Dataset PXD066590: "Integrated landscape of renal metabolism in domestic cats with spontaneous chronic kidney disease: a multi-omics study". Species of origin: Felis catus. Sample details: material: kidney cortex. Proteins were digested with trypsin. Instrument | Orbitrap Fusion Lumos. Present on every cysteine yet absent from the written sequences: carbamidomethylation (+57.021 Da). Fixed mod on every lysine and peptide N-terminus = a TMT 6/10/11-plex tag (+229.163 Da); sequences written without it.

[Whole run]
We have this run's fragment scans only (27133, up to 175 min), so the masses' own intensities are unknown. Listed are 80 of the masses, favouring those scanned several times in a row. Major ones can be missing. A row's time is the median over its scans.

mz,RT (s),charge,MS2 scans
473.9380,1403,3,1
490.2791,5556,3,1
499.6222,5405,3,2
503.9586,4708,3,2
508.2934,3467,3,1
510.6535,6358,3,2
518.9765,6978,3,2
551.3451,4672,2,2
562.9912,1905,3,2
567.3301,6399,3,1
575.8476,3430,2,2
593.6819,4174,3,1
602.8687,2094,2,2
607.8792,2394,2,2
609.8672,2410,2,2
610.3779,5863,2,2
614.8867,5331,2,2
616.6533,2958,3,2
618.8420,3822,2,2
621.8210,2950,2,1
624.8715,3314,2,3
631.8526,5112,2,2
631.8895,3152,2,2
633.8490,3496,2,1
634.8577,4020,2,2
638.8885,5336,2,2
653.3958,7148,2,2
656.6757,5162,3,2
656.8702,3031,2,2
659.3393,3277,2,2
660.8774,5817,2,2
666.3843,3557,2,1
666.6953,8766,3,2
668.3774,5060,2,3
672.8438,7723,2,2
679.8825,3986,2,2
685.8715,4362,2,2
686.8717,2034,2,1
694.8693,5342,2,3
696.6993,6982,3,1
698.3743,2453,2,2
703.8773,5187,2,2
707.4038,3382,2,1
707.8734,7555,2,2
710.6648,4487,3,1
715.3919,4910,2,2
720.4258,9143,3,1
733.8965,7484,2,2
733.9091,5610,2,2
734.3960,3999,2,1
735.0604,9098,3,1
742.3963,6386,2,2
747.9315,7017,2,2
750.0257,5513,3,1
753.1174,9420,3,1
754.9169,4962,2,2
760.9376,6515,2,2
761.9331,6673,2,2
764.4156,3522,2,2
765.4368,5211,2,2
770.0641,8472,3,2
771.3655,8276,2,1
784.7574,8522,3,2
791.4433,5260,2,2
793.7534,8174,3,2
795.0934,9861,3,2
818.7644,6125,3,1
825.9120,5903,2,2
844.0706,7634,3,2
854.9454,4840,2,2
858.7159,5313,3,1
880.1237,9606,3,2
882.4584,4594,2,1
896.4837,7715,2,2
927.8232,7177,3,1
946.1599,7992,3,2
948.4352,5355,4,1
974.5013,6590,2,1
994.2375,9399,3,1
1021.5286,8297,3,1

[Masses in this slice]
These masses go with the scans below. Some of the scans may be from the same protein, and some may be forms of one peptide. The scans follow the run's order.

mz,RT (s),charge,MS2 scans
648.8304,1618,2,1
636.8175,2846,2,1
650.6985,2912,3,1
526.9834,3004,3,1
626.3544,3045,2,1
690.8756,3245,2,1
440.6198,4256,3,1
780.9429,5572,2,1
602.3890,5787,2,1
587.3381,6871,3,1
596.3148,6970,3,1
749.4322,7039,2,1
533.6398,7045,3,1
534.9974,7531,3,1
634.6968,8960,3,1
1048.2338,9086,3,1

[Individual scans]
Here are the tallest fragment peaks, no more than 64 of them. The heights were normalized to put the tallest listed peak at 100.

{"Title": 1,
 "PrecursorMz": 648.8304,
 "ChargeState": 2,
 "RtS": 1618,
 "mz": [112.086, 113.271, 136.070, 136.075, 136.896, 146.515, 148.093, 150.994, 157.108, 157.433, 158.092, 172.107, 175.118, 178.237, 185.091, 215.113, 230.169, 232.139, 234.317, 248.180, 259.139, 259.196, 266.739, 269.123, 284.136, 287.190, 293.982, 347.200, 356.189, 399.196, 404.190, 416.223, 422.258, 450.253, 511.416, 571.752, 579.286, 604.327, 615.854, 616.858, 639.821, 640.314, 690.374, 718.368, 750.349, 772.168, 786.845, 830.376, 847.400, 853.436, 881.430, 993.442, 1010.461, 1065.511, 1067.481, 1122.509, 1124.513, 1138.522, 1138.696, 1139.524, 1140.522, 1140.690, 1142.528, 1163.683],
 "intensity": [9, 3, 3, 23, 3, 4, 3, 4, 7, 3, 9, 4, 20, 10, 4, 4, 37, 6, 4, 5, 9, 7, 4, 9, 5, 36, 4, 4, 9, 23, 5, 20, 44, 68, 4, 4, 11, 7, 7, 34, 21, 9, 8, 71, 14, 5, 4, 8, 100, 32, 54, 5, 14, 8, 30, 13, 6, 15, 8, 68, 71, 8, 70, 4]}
Fragment annotation: y1 +R = 175.118, y2 +G = 232.139, y4 +PS = 416.223, y5 +Y = 579.286, y7 +GN = 750.349, y8 +P = 847.400, y9 +Y = 1010.461, b1 +G = 287.190, b2 +Y = 450.253, b4 +PG = 604.327, b5 +N = 718.368, b6 +Y = 881.430, b8 +PS = 1065.511, y1-H2O = 157.108, y1-NH3 = 158.092, y2-NH3 = 215.113, y4-NH3 = 399.196, y8-NH3 = 830.376, y9-NH3 = 993.442, a1 = 259.196, a2 = 422.258, a5 = 690.374, a6 = 853.436, prec-H2O(2+) = 639.821, prec-NH3(2+) = 640.314, int. PS = 185.091, int. PGN = 269.123, imm(R-NH3) = 112.086, imm(Y) = 136.075, whole tag = 230.169
Proposed peptide: GYPGNYPSGR - very high
Protein: Cubilin (CUBN, A0ABI7YTC7)

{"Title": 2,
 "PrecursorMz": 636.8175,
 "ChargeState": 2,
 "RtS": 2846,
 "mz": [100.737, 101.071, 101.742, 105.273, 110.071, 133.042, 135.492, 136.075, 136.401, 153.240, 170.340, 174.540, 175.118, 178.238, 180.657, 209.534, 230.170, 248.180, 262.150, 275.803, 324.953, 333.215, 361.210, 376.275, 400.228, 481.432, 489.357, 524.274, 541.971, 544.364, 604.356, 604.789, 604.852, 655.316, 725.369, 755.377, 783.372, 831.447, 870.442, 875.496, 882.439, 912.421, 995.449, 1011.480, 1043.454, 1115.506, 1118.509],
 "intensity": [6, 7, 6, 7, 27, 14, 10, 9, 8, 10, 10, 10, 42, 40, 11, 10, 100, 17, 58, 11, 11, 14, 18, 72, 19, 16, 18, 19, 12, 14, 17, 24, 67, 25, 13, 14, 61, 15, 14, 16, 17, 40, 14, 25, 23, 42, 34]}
Fragment annotation: y1 +R = 175.118, y2 +S = 262.150, y7 = 912.421, b1 +M = 361.210, b2 +Y = 524.274, b3 +M = 655.316, b4 +Q = 783.372, b5 +V = 882.439, b6 +E = 1011.480, a1 = 333.215, a4 = 755.377, imm(Q) = 101.071, imm(Y) = 136.075, whole tag = 230.170
Proposed peptide: MYMQVESR - very high
Protein: Essential for reactive oxygen species protein (CYBC1, A0ABI7WHZ5)

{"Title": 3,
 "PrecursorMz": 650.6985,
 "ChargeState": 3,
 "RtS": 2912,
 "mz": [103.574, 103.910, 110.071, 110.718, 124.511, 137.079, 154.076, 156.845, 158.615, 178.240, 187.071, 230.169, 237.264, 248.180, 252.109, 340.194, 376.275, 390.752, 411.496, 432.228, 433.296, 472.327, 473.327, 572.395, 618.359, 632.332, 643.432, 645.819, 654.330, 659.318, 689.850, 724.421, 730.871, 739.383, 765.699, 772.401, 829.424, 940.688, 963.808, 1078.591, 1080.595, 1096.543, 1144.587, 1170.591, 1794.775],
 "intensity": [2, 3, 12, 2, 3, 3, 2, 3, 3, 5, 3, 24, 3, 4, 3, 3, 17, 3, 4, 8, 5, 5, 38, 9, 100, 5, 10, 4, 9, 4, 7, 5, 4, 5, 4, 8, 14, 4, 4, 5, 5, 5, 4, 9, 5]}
Fragment annotation: y1 +K = 376.275, y2 +P = 473.327, y3 +V = 572.395, y4 +A = 643.432, y5(2+) +H = 390.752, b4 = 659.318, b5 +L = 772.401, b6 +G = 829.424, b9 +INN = 1170.591, b10(2+) +H = 654.330, b11(2+) +A = 689.850, b12(2+) +V = 739.383, b10-NH3(2+) = 645.819, b12-NH3(2+) = 730.871, imm(H) = 110.071, whole tag = 230.169
Proposed peptide: DANELGINNHAVPK - very high
Protein: Protein GOLM2 (GOLM2, A0ABI8A9S8)

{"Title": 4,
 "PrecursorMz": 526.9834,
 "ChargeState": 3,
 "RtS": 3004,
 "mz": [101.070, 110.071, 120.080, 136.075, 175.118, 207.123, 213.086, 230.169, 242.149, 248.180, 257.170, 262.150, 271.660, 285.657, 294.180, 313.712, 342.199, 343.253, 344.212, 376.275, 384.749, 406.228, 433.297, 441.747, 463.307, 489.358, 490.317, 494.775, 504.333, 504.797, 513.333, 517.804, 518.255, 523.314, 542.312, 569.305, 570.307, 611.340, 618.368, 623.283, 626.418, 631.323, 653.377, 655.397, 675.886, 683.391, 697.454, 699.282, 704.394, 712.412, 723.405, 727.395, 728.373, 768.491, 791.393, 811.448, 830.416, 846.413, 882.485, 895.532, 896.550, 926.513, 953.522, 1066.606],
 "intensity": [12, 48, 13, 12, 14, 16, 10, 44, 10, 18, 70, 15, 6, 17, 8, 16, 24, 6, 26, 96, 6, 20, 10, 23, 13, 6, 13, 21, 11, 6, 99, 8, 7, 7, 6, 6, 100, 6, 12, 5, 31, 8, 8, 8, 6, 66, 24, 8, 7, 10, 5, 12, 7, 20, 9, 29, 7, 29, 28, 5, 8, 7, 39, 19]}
Fragment annotation: y1 +K = 376.275, y2 +H = 513.333, y2(2+) = 257.170, y3 +L = 626.418, y3(2+) = 313.712, y4 +A = 697.454, y5 +A = 768.491, y5(2+) = 384.749, y6 +Q = 896.550, y9(2+) +PEI = 618.368, b1 +N = 344.212, b3 +PE = 570.307, b4 +I = 683.391, b5 +Q = 811.448, b6 +A = 882.485, b7 +A = 953.522, b8 +L = 1066.606, a3 = 542.312, a4 = 655.397, int. IQ = 242.149, imm(Q) = 101.070, imm(H) = 110.071, whole tag = 230.169
Proposed peptide: NPEIQAALHK - very high
Protein: Cytochrome P450 family 27 subfamily A member 1 (CYP27A1, A0ABI7YXW6)

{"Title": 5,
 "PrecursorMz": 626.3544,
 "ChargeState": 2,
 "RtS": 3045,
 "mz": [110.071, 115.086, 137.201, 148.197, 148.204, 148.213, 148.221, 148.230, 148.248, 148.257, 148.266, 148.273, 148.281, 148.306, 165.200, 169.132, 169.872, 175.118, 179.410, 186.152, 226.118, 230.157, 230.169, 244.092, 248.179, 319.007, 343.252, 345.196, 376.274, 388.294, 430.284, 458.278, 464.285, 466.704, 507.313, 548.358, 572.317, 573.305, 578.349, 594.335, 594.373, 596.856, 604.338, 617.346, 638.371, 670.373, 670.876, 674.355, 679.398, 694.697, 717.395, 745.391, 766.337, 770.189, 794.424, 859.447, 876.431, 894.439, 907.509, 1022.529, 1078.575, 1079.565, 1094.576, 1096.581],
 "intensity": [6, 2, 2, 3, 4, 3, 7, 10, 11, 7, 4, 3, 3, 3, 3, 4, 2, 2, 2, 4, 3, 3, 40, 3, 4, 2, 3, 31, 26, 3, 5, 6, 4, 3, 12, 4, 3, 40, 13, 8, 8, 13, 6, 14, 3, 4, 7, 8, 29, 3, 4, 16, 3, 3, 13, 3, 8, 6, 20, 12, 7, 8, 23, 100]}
Fragment annotation: y1 +K = 376.274, y2 +M = 507.313, y3 +A = 578.349, y4 +T = 679.398, y5 +D = 794.424, y6 +I = 907.509, b1 +D = 345.196, b2 +I = 458.278, b3 +D = 573.305, b4 +T = 674.355, b5 +A = 745.391, b6 +M = 876.431, a2 = 430.284, a5 = 717.395, prec-H2O(2+) = 617.346, whole tag = 230.169
Proposed peptide: DIDTAMK - very high
Protein: 3-hydroxyacyl-CoA dehydrogenase (HADH, A0ABI7YC58)

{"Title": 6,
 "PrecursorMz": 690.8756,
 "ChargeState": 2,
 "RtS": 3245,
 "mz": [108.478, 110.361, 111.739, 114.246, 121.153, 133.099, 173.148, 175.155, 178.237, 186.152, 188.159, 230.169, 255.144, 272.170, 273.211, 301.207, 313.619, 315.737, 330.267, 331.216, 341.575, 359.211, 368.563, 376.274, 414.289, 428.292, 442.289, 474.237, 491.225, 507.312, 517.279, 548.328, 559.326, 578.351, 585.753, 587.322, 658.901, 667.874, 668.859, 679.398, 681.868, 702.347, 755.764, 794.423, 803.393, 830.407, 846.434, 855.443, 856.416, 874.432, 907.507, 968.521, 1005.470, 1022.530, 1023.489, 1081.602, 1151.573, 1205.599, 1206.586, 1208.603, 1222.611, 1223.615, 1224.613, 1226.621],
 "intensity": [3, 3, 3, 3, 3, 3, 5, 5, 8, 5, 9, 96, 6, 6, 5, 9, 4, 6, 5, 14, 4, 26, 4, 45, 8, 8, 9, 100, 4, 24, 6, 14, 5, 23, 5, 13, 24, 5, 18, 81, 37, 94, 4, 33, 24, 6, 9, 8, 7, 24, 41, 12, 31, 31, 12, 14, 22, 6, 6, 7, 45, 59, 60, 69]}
Relative to scan 5, the neutral mass is about 129.04 Da heavier. The peaks in common include scan 5's y1, y2, y3, y4, y5 and y6. Shifted by that mass: scan 5's b1 to 474.237 (b2 here), b2 to 587.322 (b3 here), b3 to 702.347 (b4 here), b4 to 803.393 (b5 here), b5 to 874.432 (b6 here).
Fragment annotation: y1 +K = 376.274, y2 +M = 507.312, y3 +A = 578.351, y4 +T = 679.398, y5 +D = 794.423, y6 +I = 907.507, y7 +D = 1022.530, b1 +E = 359.211, b2 +D = 474.237, b3 +I = 587.322, b4 +D = 702.347, b5 +T = 803.393, b6 +A = 874.432, b7 +M = 1005.470, b6-H2O = 856.416, a1 = 331.216, a3 = 559.326, a6 = 846.434, prec-H2O(2+) = 681.868, whole tag = 230.169
Proposed peptide: EDIDTAMK - very high
Protein: 3-hydroxyacyl-CoA dehydrogenase (HADH, A0ABI7YC58)

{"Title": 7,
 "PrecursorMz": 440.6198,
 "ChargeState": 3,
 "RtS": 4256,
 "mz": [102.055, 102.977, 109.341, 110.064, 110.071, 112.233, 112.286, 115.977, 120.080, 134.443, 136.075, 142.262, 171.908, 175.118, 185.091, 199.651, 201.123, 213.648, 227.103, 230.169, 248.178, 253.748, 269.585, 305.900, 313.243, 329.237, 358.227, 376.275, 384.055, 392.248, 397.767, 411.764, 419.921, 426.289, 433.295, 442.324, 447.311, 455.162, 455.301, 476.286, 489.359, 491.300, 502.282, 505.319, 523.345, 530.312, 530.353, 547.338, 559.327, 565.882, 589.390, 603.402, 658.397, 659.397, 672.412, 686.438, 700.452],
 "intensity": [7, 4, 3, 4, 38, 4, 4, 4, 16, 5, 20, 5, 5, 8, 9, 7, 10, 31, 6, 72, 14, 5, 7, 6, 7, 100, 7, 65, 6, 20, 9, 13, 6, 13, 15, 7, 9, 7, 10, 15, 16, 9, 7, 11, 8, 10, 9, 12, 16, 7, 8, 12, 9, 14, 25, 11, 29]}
Fragment annotation: y1 +K = 376.275, y2 +L = 489.359, y3 +N = 603.402, y4 +P = 700.452, b1 +V = 329.237, b2 +P = 426.289, b3 +P = 523.345, whole tag = 230.169
Proposed peptide: VPPPPNLK - very high
Protein: Crumbs cell polarity complex component 3 (CRB3, A0ABI8ASU2)

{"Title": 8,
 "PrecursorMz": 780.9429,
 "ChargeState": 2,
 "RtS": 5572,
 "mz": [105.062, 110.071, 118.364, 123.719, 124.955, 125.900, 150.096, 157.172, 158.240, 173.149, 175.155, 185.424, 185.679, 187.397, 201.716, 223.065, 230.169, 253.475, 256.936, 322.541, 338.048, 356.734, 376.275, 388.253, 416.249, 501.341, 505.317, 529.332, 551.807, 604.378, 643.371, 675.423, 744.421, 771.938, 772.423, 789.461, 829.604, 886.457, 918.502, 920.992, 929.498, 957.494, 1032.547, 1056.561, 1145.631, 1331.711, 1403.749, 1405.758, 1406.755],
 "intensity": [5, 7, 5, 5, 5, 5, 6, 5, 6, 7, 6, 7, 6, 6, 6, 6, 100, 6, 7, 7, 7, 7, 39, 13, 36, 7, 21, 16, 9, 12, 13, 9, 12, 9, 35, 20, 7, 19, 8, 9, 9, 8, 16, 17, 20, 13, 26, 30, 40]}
Fragment annotation: y1 +K = 376.275, y2 +E = 505.317, y3 +V = 604.378, y4 +A = 675.423, y5 +N = 789.461, y6 +E = 918.502, y7 +N = 1032.547, y8 +L = 1145.631, b1 +W = 416.249, b2 +L = 529.332, b3 +N = 643.371, b4 +E = 772.423, b5 +N = 886.457, b6 +A = 957.494, b7 +V = 1056.561, a1 = 388.253, a2 = 501.341, a4 = 744.421, a6 = 929.498, prec-H2O(2+) = 771.938, whole tag = 230.169
Proposed peptide: WLNENAVEK - very high
Protein: S-adenosyl-L-homocysteine hydrolase NAD binding domain-containing protein (AHCY, A0ABI7Z0G6)

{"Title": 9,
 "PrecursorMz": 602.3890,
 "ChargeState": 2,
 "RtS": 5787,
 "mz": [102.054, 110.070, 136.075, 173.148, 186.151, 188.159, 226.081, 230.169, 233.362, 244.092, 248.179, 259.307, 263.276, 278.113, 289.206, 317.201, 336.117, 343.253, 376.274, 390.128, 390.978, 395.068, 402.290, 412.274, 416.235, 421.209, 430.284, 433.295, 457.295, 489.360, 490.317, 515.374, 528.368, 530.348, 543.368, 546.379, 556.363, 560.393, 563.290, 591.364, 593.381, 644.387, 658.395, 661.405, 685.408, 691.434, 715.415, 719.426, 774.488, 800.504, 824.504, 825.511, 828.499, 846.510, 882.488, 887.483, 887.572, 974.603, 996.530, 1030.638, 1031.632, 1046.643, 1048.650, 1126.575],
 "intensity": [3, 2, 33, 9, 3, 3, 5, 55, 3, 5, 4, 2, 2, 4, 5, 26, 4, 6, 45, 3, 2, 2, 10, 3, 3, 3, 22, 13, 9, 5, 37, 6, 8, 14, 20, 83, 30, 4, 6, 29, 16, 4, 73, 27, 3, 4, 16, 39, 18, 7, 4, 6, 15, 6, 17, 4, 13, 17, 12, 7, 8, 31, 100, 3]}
Fragment annotation: y1 +K = 376.274, y2 +I = 489.360, y3 +G = 546.379, y4 +D = 661.405, y5 +I = 774.488, y6 +L = 887.572, b1 +S = 317.201, b2 +L = 430.284, b3 +I = 543.368, b4 +D = 658.395, b5 +G = 715.415, b6 +I = 828.499, y3-H2O = 528.368, b2-H2O = 412.274, a1 = 289.206, a2 = 402.290, a3 = 515.374, a6 = 800.504, prec-H2O(2+) = 593.381, whole tag = 230.169
Proposed peptide: SLIDGIK - moderate or SILDGLK - very low
I/L variants: identical fragment masses.
Protein: S-adenosyl-L-homocysteine hydrolase NAD binding domain-containing protein (AHCY, A0ABI7Z0G6)

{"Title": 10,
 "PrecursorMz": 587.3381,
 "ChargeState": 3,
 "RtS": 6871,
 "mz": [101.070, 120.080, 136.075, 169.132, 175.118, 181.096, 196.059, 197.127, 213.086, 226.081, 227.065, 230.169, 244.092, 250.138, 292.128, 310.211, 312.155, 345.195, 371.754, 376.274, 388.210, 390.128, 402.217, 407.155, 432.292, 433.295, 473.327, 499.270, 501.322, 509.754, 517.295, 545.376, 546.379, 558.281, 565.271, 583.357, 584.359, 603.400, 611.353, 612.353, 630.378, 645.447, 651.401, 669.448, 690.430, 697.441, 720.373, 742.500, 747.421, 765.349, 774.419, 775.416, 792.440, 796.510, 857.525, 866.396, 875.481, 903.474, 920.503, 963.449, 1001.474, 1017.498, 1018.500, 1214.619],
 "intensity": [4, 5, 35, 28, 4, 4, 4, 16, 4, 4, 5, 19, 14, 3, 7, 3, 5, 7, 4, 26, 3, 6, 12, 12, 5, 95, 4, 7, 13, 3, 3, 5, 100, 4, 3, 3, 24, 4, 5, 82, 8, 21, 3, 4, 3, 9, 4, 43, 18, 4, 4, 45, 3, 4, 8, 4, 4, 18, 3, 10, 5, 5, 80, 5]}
Fragment annotation: y1 +K = 376.274, y2 +G = 433.295, y3 +L = 546.379, y4 +V = 645.447, y5 +P = 742.500, y5(2+) = 371.754, y6 +D = 857.525, b1 +D = 345.195, b2 +G = 402.217, b3 +P = 499.270, b4 +L = 612.353, b5 +Y = 775.416, b6 +Q = 903.474, b7 +D = 1018.500, b9 +PV = 1214.619, b7-NH3 = 1001.474, a4 = 584.359, a5 = 747.421, a6 = 875.481, int. PV-CO = 169.132, int. PV = 197.127, int. DP = 213.086, int. QD = 244.092, int. YQ = 292.128, int. PVL = 310.211, int. DPV = 312.155, int. YQD = 407.155, imm(Q) = 101.070, imm(Y) = 136.075, whole tag = 230.169
Proposed peptide: DGPLYQDPVLGK - very high
Protein: Cubilin (CUBN, A0ABI7YTC7)

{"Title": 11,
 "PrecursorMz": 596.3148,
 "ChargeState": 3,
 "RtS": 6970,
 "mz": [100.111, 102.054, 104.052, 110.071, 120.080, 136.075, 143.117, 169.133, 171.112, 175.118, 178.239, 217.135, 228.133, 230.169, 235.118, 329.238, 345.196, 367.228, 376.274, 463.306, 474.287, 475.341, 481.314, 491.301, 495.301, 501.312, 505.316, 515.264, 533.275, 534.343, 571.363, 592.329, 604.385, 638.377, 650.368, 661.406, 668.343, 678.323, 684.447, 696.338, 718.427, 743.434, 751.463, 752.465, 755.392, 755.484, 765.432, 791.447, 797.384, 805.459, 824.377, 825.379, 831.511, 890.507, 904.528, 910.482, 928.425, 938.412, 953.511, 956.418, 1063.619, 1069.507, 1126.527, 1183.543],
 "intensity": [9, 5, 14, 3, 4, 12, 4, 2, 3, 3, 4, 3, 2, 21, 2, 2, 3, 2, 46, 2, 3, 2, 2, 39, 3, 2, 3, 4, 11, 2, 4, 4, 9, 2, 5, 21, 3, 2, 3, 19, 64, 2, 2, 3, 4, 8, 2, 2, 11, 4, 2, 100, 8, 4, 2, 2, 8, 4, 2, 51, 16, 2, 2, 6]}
Fragment annotation: y1 +K = 376.274, y2 +D = 491.301, y3 +L = 604.385, y4 +G = 661.406, y5 +G = 718.427, y6 +I = 831.511, b1 +D = 345.196, b3 +ST = 533.275, b4 +Y = 696.338, b5 +E = 825.379, b6 +M = 956.418, b7 +I = 1069.507, b8 +G = 1126.527, b9 +G = 1183.543, b3-H2O = 515.264, b4-H2O = 678.323, b6-H2O = 938.412, a4 = 668.343, a5 = 797.384, a6 = 928.425, int. IG-CO = 143.117, int. IG = 171.112, int. IGG = 228.133, imm(E) = 102.054, imm(M) = 104.052, imm(Y) = 136.075, whole tag = 230.169
Proposed peptide: DSTYEMIGGLDK - very high
Protein: Proteasome 26S subunit, ATPase 5 (PSMC5, A0ABI7XDB5)

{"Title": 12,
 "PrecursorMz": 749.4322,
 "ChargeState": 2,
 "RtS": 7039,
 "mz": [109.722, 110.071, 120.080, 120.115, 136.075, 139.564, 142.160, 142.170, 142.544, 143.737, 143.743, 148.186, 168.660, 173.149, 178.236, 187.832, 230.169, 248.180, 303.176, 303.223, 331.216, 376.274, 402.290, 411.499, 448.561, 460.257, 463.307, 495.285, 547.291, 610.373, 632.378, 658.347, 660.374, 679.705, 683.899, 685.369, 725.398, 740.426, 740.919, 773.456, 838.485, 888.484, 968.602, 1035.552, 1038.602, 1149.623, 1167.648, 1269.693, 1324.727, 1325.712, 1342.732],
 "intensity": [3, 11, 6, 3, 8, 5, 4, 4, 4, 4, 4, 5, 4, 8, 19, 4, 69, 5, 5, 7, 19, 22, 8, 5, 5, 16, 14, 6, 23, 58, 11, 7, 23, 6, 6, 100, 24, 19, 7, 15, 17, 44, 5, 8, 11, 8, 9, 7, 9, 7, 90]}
Fragment annotation: y1 +K = 376.274, y2 +S = 463.307, y3 +F = 610.373, y4 +D = 725.398, y5 +I = 838.485, y7 +SL = 1038.602, y8 +E = 1167.648, b1 +T = 331.216, b2 +E = 460.257, b3 +S = 547.291, b4 +L = 660.374, b5 +I = 773.456, b6 +D = 888.484, b7 +F = 1035.552, y8-H2O = 1149.623, a1 = 303.223, a4 = 632.378, prec-H2O(2+) = 740.426, prec-NH3(2+) = 740.919, imm(F) = 120.080, whole tag = 230.169
Proposed peptide: TESLIDFSK - very high
Protein: 3-hydroxyacyl-CoA dehydrogenase (HADH, A0ABI7YC58)

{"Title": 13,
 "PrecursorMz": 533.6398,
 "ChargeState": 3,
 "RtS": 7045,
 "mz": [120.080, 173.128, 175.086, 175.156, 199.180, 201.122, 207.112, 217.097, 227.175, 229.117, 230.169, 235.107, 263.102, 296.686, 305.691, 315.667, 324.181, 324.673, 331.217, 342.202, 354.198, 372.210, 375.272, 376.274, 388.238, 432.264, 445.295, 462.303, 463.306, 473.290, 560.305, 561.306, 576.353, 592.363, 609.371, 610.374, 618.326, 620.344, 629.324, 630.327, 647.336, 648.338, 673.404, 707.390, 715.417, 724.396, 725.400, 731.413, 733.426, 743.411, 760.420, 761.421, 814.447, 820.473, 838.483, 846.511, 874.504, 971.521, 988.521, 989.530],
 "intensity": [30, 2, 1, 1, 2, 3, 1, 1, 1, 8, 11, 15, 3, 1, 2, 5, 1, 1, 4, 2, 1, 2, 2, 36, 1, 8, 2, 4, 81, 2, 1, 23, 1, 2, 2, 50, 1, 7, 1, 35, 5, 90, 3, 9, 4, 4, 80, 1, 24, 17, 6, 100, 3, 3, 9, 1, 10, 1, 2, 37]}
Relative to scan 12, this peptide measures about 101.05 Da heavier. The peaks in common include that scan's b1, y1, y2, y3, y4 and y5. Moved by the same mass: that scan's b2 to 561.306 (b3 here), b3 to 648.338 (b4 here), b4 to 761.421 (b5 here), b5 to 874.504 (b6 here), b6 to 989.530 (b7 here).
Fragment annotation: y1 +K = 376.274, y2 +S = 463.306, y3 +F = 610.374, y3(2+) = 305.691, y4 +D = 725.400, y5 +I = 838.483, b1 +T = 331.217, b2 +T = 432.264, b3 +E = 561.306, b4 +S = 648.338, b5 +L = 761.421, b6 +I = 874.504, b7 +D = 989.530, y2-H2O = 445.295, y3-H2O = 592.363, y3-H2O(2+) = 296.686, y4-H2O = 707.390, y4-H2O(2+) = 354.198, y5-H2O = 820.473, b4-H2O = 630.327, b5-H2O = 743.411, b7-H2O = 971.521, a4 = 620.344, a5 = 733.426, a6 = 846.511, int. SL-CO = 173.128, int. LI-CO = 199.180, int. SL = 201.122, int. FS-CO = 207.112, int. FS-H2O = 217.097, int. LI = 227.175, int. ID = 229.117, int. FS = 235.107, int. DF = 263.102, int. LID = 342.202, imm(F) = 120.080, whole tag = 230.169
Proposed peptide: TTESLIDFSK - very high
Protein: 3-hydroxyacyl-CoA dehydrogenase (HADH, A0ABI7YC58)

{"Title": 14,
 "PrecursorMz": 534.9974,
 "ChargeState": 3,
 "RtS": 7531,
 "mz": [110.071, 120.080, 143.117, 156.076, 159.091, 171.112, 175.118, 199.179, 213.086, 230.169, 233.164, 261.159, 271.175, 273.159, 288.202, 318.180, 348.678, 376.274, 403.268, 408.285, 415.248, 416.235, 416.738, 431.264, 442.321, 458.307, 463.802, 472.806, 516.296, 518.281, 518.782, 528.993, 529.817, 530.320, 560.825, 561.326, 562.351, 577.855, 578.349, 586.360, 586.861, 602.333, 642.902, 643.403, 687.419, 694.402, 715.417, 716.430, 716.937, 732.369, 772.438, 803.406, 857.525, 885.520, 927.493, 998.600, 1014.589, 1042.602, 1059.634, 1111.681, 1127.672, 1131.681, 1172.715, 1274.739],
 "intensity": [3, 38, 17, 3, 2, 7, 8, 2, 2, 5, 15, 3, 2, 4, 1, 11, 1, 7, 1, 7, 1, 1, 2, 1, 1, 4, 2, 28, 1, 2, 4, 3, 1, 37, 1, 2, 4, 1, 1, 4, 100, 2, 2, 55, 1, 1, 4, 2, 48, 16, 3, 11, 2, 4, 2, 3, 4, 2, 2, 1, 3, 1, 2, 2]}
Fragment annotation: none made
Proposed peptide: not identified

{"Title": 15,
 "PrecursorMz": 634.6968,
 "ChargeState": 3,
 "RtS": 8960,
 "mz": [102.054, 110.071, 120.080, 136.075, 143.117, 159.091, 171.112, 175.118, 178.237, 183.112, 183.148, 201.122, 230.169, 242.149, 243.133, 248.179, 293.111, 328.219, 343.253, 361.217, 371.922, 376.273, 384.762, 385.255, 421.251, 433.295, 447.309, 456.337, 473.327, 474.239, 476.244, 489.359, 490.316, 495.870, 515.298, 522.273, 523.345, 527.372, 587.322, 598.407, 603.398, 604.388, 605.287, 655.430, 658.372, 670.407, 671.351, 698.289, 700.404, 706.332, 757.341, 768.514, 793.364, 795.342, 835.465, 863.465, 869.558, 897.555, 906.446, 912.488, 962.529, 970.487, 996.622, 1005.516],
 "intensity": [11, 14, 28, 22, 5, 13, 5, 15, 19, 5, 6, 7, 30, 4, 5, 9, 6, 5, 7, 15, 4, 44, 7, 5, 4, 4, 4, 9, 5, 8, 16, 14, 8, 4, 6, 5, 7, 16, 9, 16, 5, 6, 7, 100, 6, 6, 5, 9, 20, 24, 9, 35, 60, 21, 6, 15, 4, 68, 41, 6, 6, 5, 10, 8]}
Fragment annotation: y1 +R = 175.118, y3 +SV = 361.217, y4 +D = 476.244, y5 +E = 605.287, y6 +T = 706.332, y7 +S = 793.364, y8 +L = 906.446, y9 +V = 1005.516, b1 +I = 343.253, b2 +L = 456.337, b3 +A = 527.372, b4 +A = 598.407, b5 +G = 655.430, b6 +I = 768.514, b7 +E = 897.555, b8 +V = 996.622, a7 = 869.558, int. GI-CO = 143.117, int. GI = 171.112, int. LS-H2O = 183.112, int. LS = 201.122, int. AGI = 242.149, int. IE = 243.133, imm(E) = 102.054, whole tag = 230.169
Proposed peptide: ILAAGIEVLSTEDSVR - very high
Protein: proline--tRNA ligase (PARS2, A0ABI7XYV7)

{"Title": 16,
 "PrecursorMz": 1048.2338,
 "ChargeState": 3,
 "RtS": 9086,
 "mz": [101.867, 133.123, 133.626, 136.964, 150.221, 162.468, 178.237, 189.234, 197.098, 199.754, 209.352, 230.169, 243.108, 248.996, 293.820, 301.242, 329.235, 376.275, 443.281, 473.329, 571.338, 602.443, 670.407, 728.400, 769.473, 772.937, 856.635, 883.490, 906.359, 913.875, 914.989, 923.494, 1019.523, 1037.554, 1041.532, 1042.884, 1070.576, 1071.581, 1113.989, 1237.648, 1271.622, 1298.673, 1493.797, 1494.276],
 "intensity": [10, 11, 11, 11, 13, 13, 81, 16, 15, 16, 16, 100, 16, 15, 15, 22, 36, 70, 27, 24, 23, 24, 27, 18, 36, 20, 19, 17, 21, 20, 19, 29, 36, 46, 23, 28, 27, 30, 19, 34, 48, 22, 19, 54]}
Fragment annotation: y1 +K = 376.275, y3 +LL = 602.443, b1 +V = 329.235, b2 +N = 443.281, b3 +Q = 571.338, b4 +V = 670.407, b5 +V = 769.473, b7 +WD = 1070.576, b15(2+) = 1019.523, a1 = 301.242, whole tag = 230.169, b7 isotope = 1071.581
Proposed peptide: VNQVVWDLDRPLEEDCTLELLK - very high
Protein: threonine--tRNA ligase (TARS1, A0ABI7Z6J8)

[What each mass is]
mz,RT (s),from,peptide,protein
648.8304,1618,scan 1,GYPGNYPSGR,CUBN
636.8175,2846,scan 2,MYMQVESR,CYBC1
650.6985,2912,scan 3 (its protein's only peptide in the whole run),DANELGINNHAVPK,GOLM2 (rests on one peptide)
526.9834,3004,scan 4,NPEIQAALHK,CYP27A1
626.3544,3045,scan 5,DIDTAMK,HADH
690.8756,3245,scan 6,EDIDTAMK,HADH
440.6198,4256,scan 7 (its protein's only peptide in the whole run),VPPPPNLK,CRB3 (rests on one peptide)
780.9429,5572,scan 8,WLNENAVEK,AHCY
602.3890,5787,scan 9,SLIDGIK (I or L uncertain),AHCY
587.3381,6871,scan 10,DGPLYQDPVLGK,CUBN
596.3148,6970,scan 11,DSTYEMIGGLDK,PSMC5
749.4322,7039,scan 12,TESLIDFSK,HADH
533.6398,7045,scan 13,TTESLIDFSK,HADH
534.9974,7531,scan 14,unlabelled,-
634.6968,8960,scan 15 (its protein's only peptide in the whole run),ILAAGIEVLSTEDSVR,PARS2 (rests on one peptide)
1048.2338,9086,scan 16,VNQVVWDLDRPLEEDCTLELLK,TARS1

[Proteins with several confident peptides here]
- Scans 1 and 10: 2 peptides of Cubilin (CUBN, A0ABI7YTC7). These scans cover residues 602-611 and 649-660 of its 3620 residues.
- Scans 5, 6, 12 and 13: 4 peptides of 3-hydroxyacyl-CoA dehydrogenase (HADH, A0ABI7YC58). These scans cover residues 193-202 and 242-249 of its 314 residues.
- Scans 8 and 9: 2 peptides of S-adenosyl-L-homocysteine hydrolase NAD binding domain-containing protein (AHCY, A0ABI7Z0G6). These scans cover residues 206-212 and 318-326 of its 440 residues.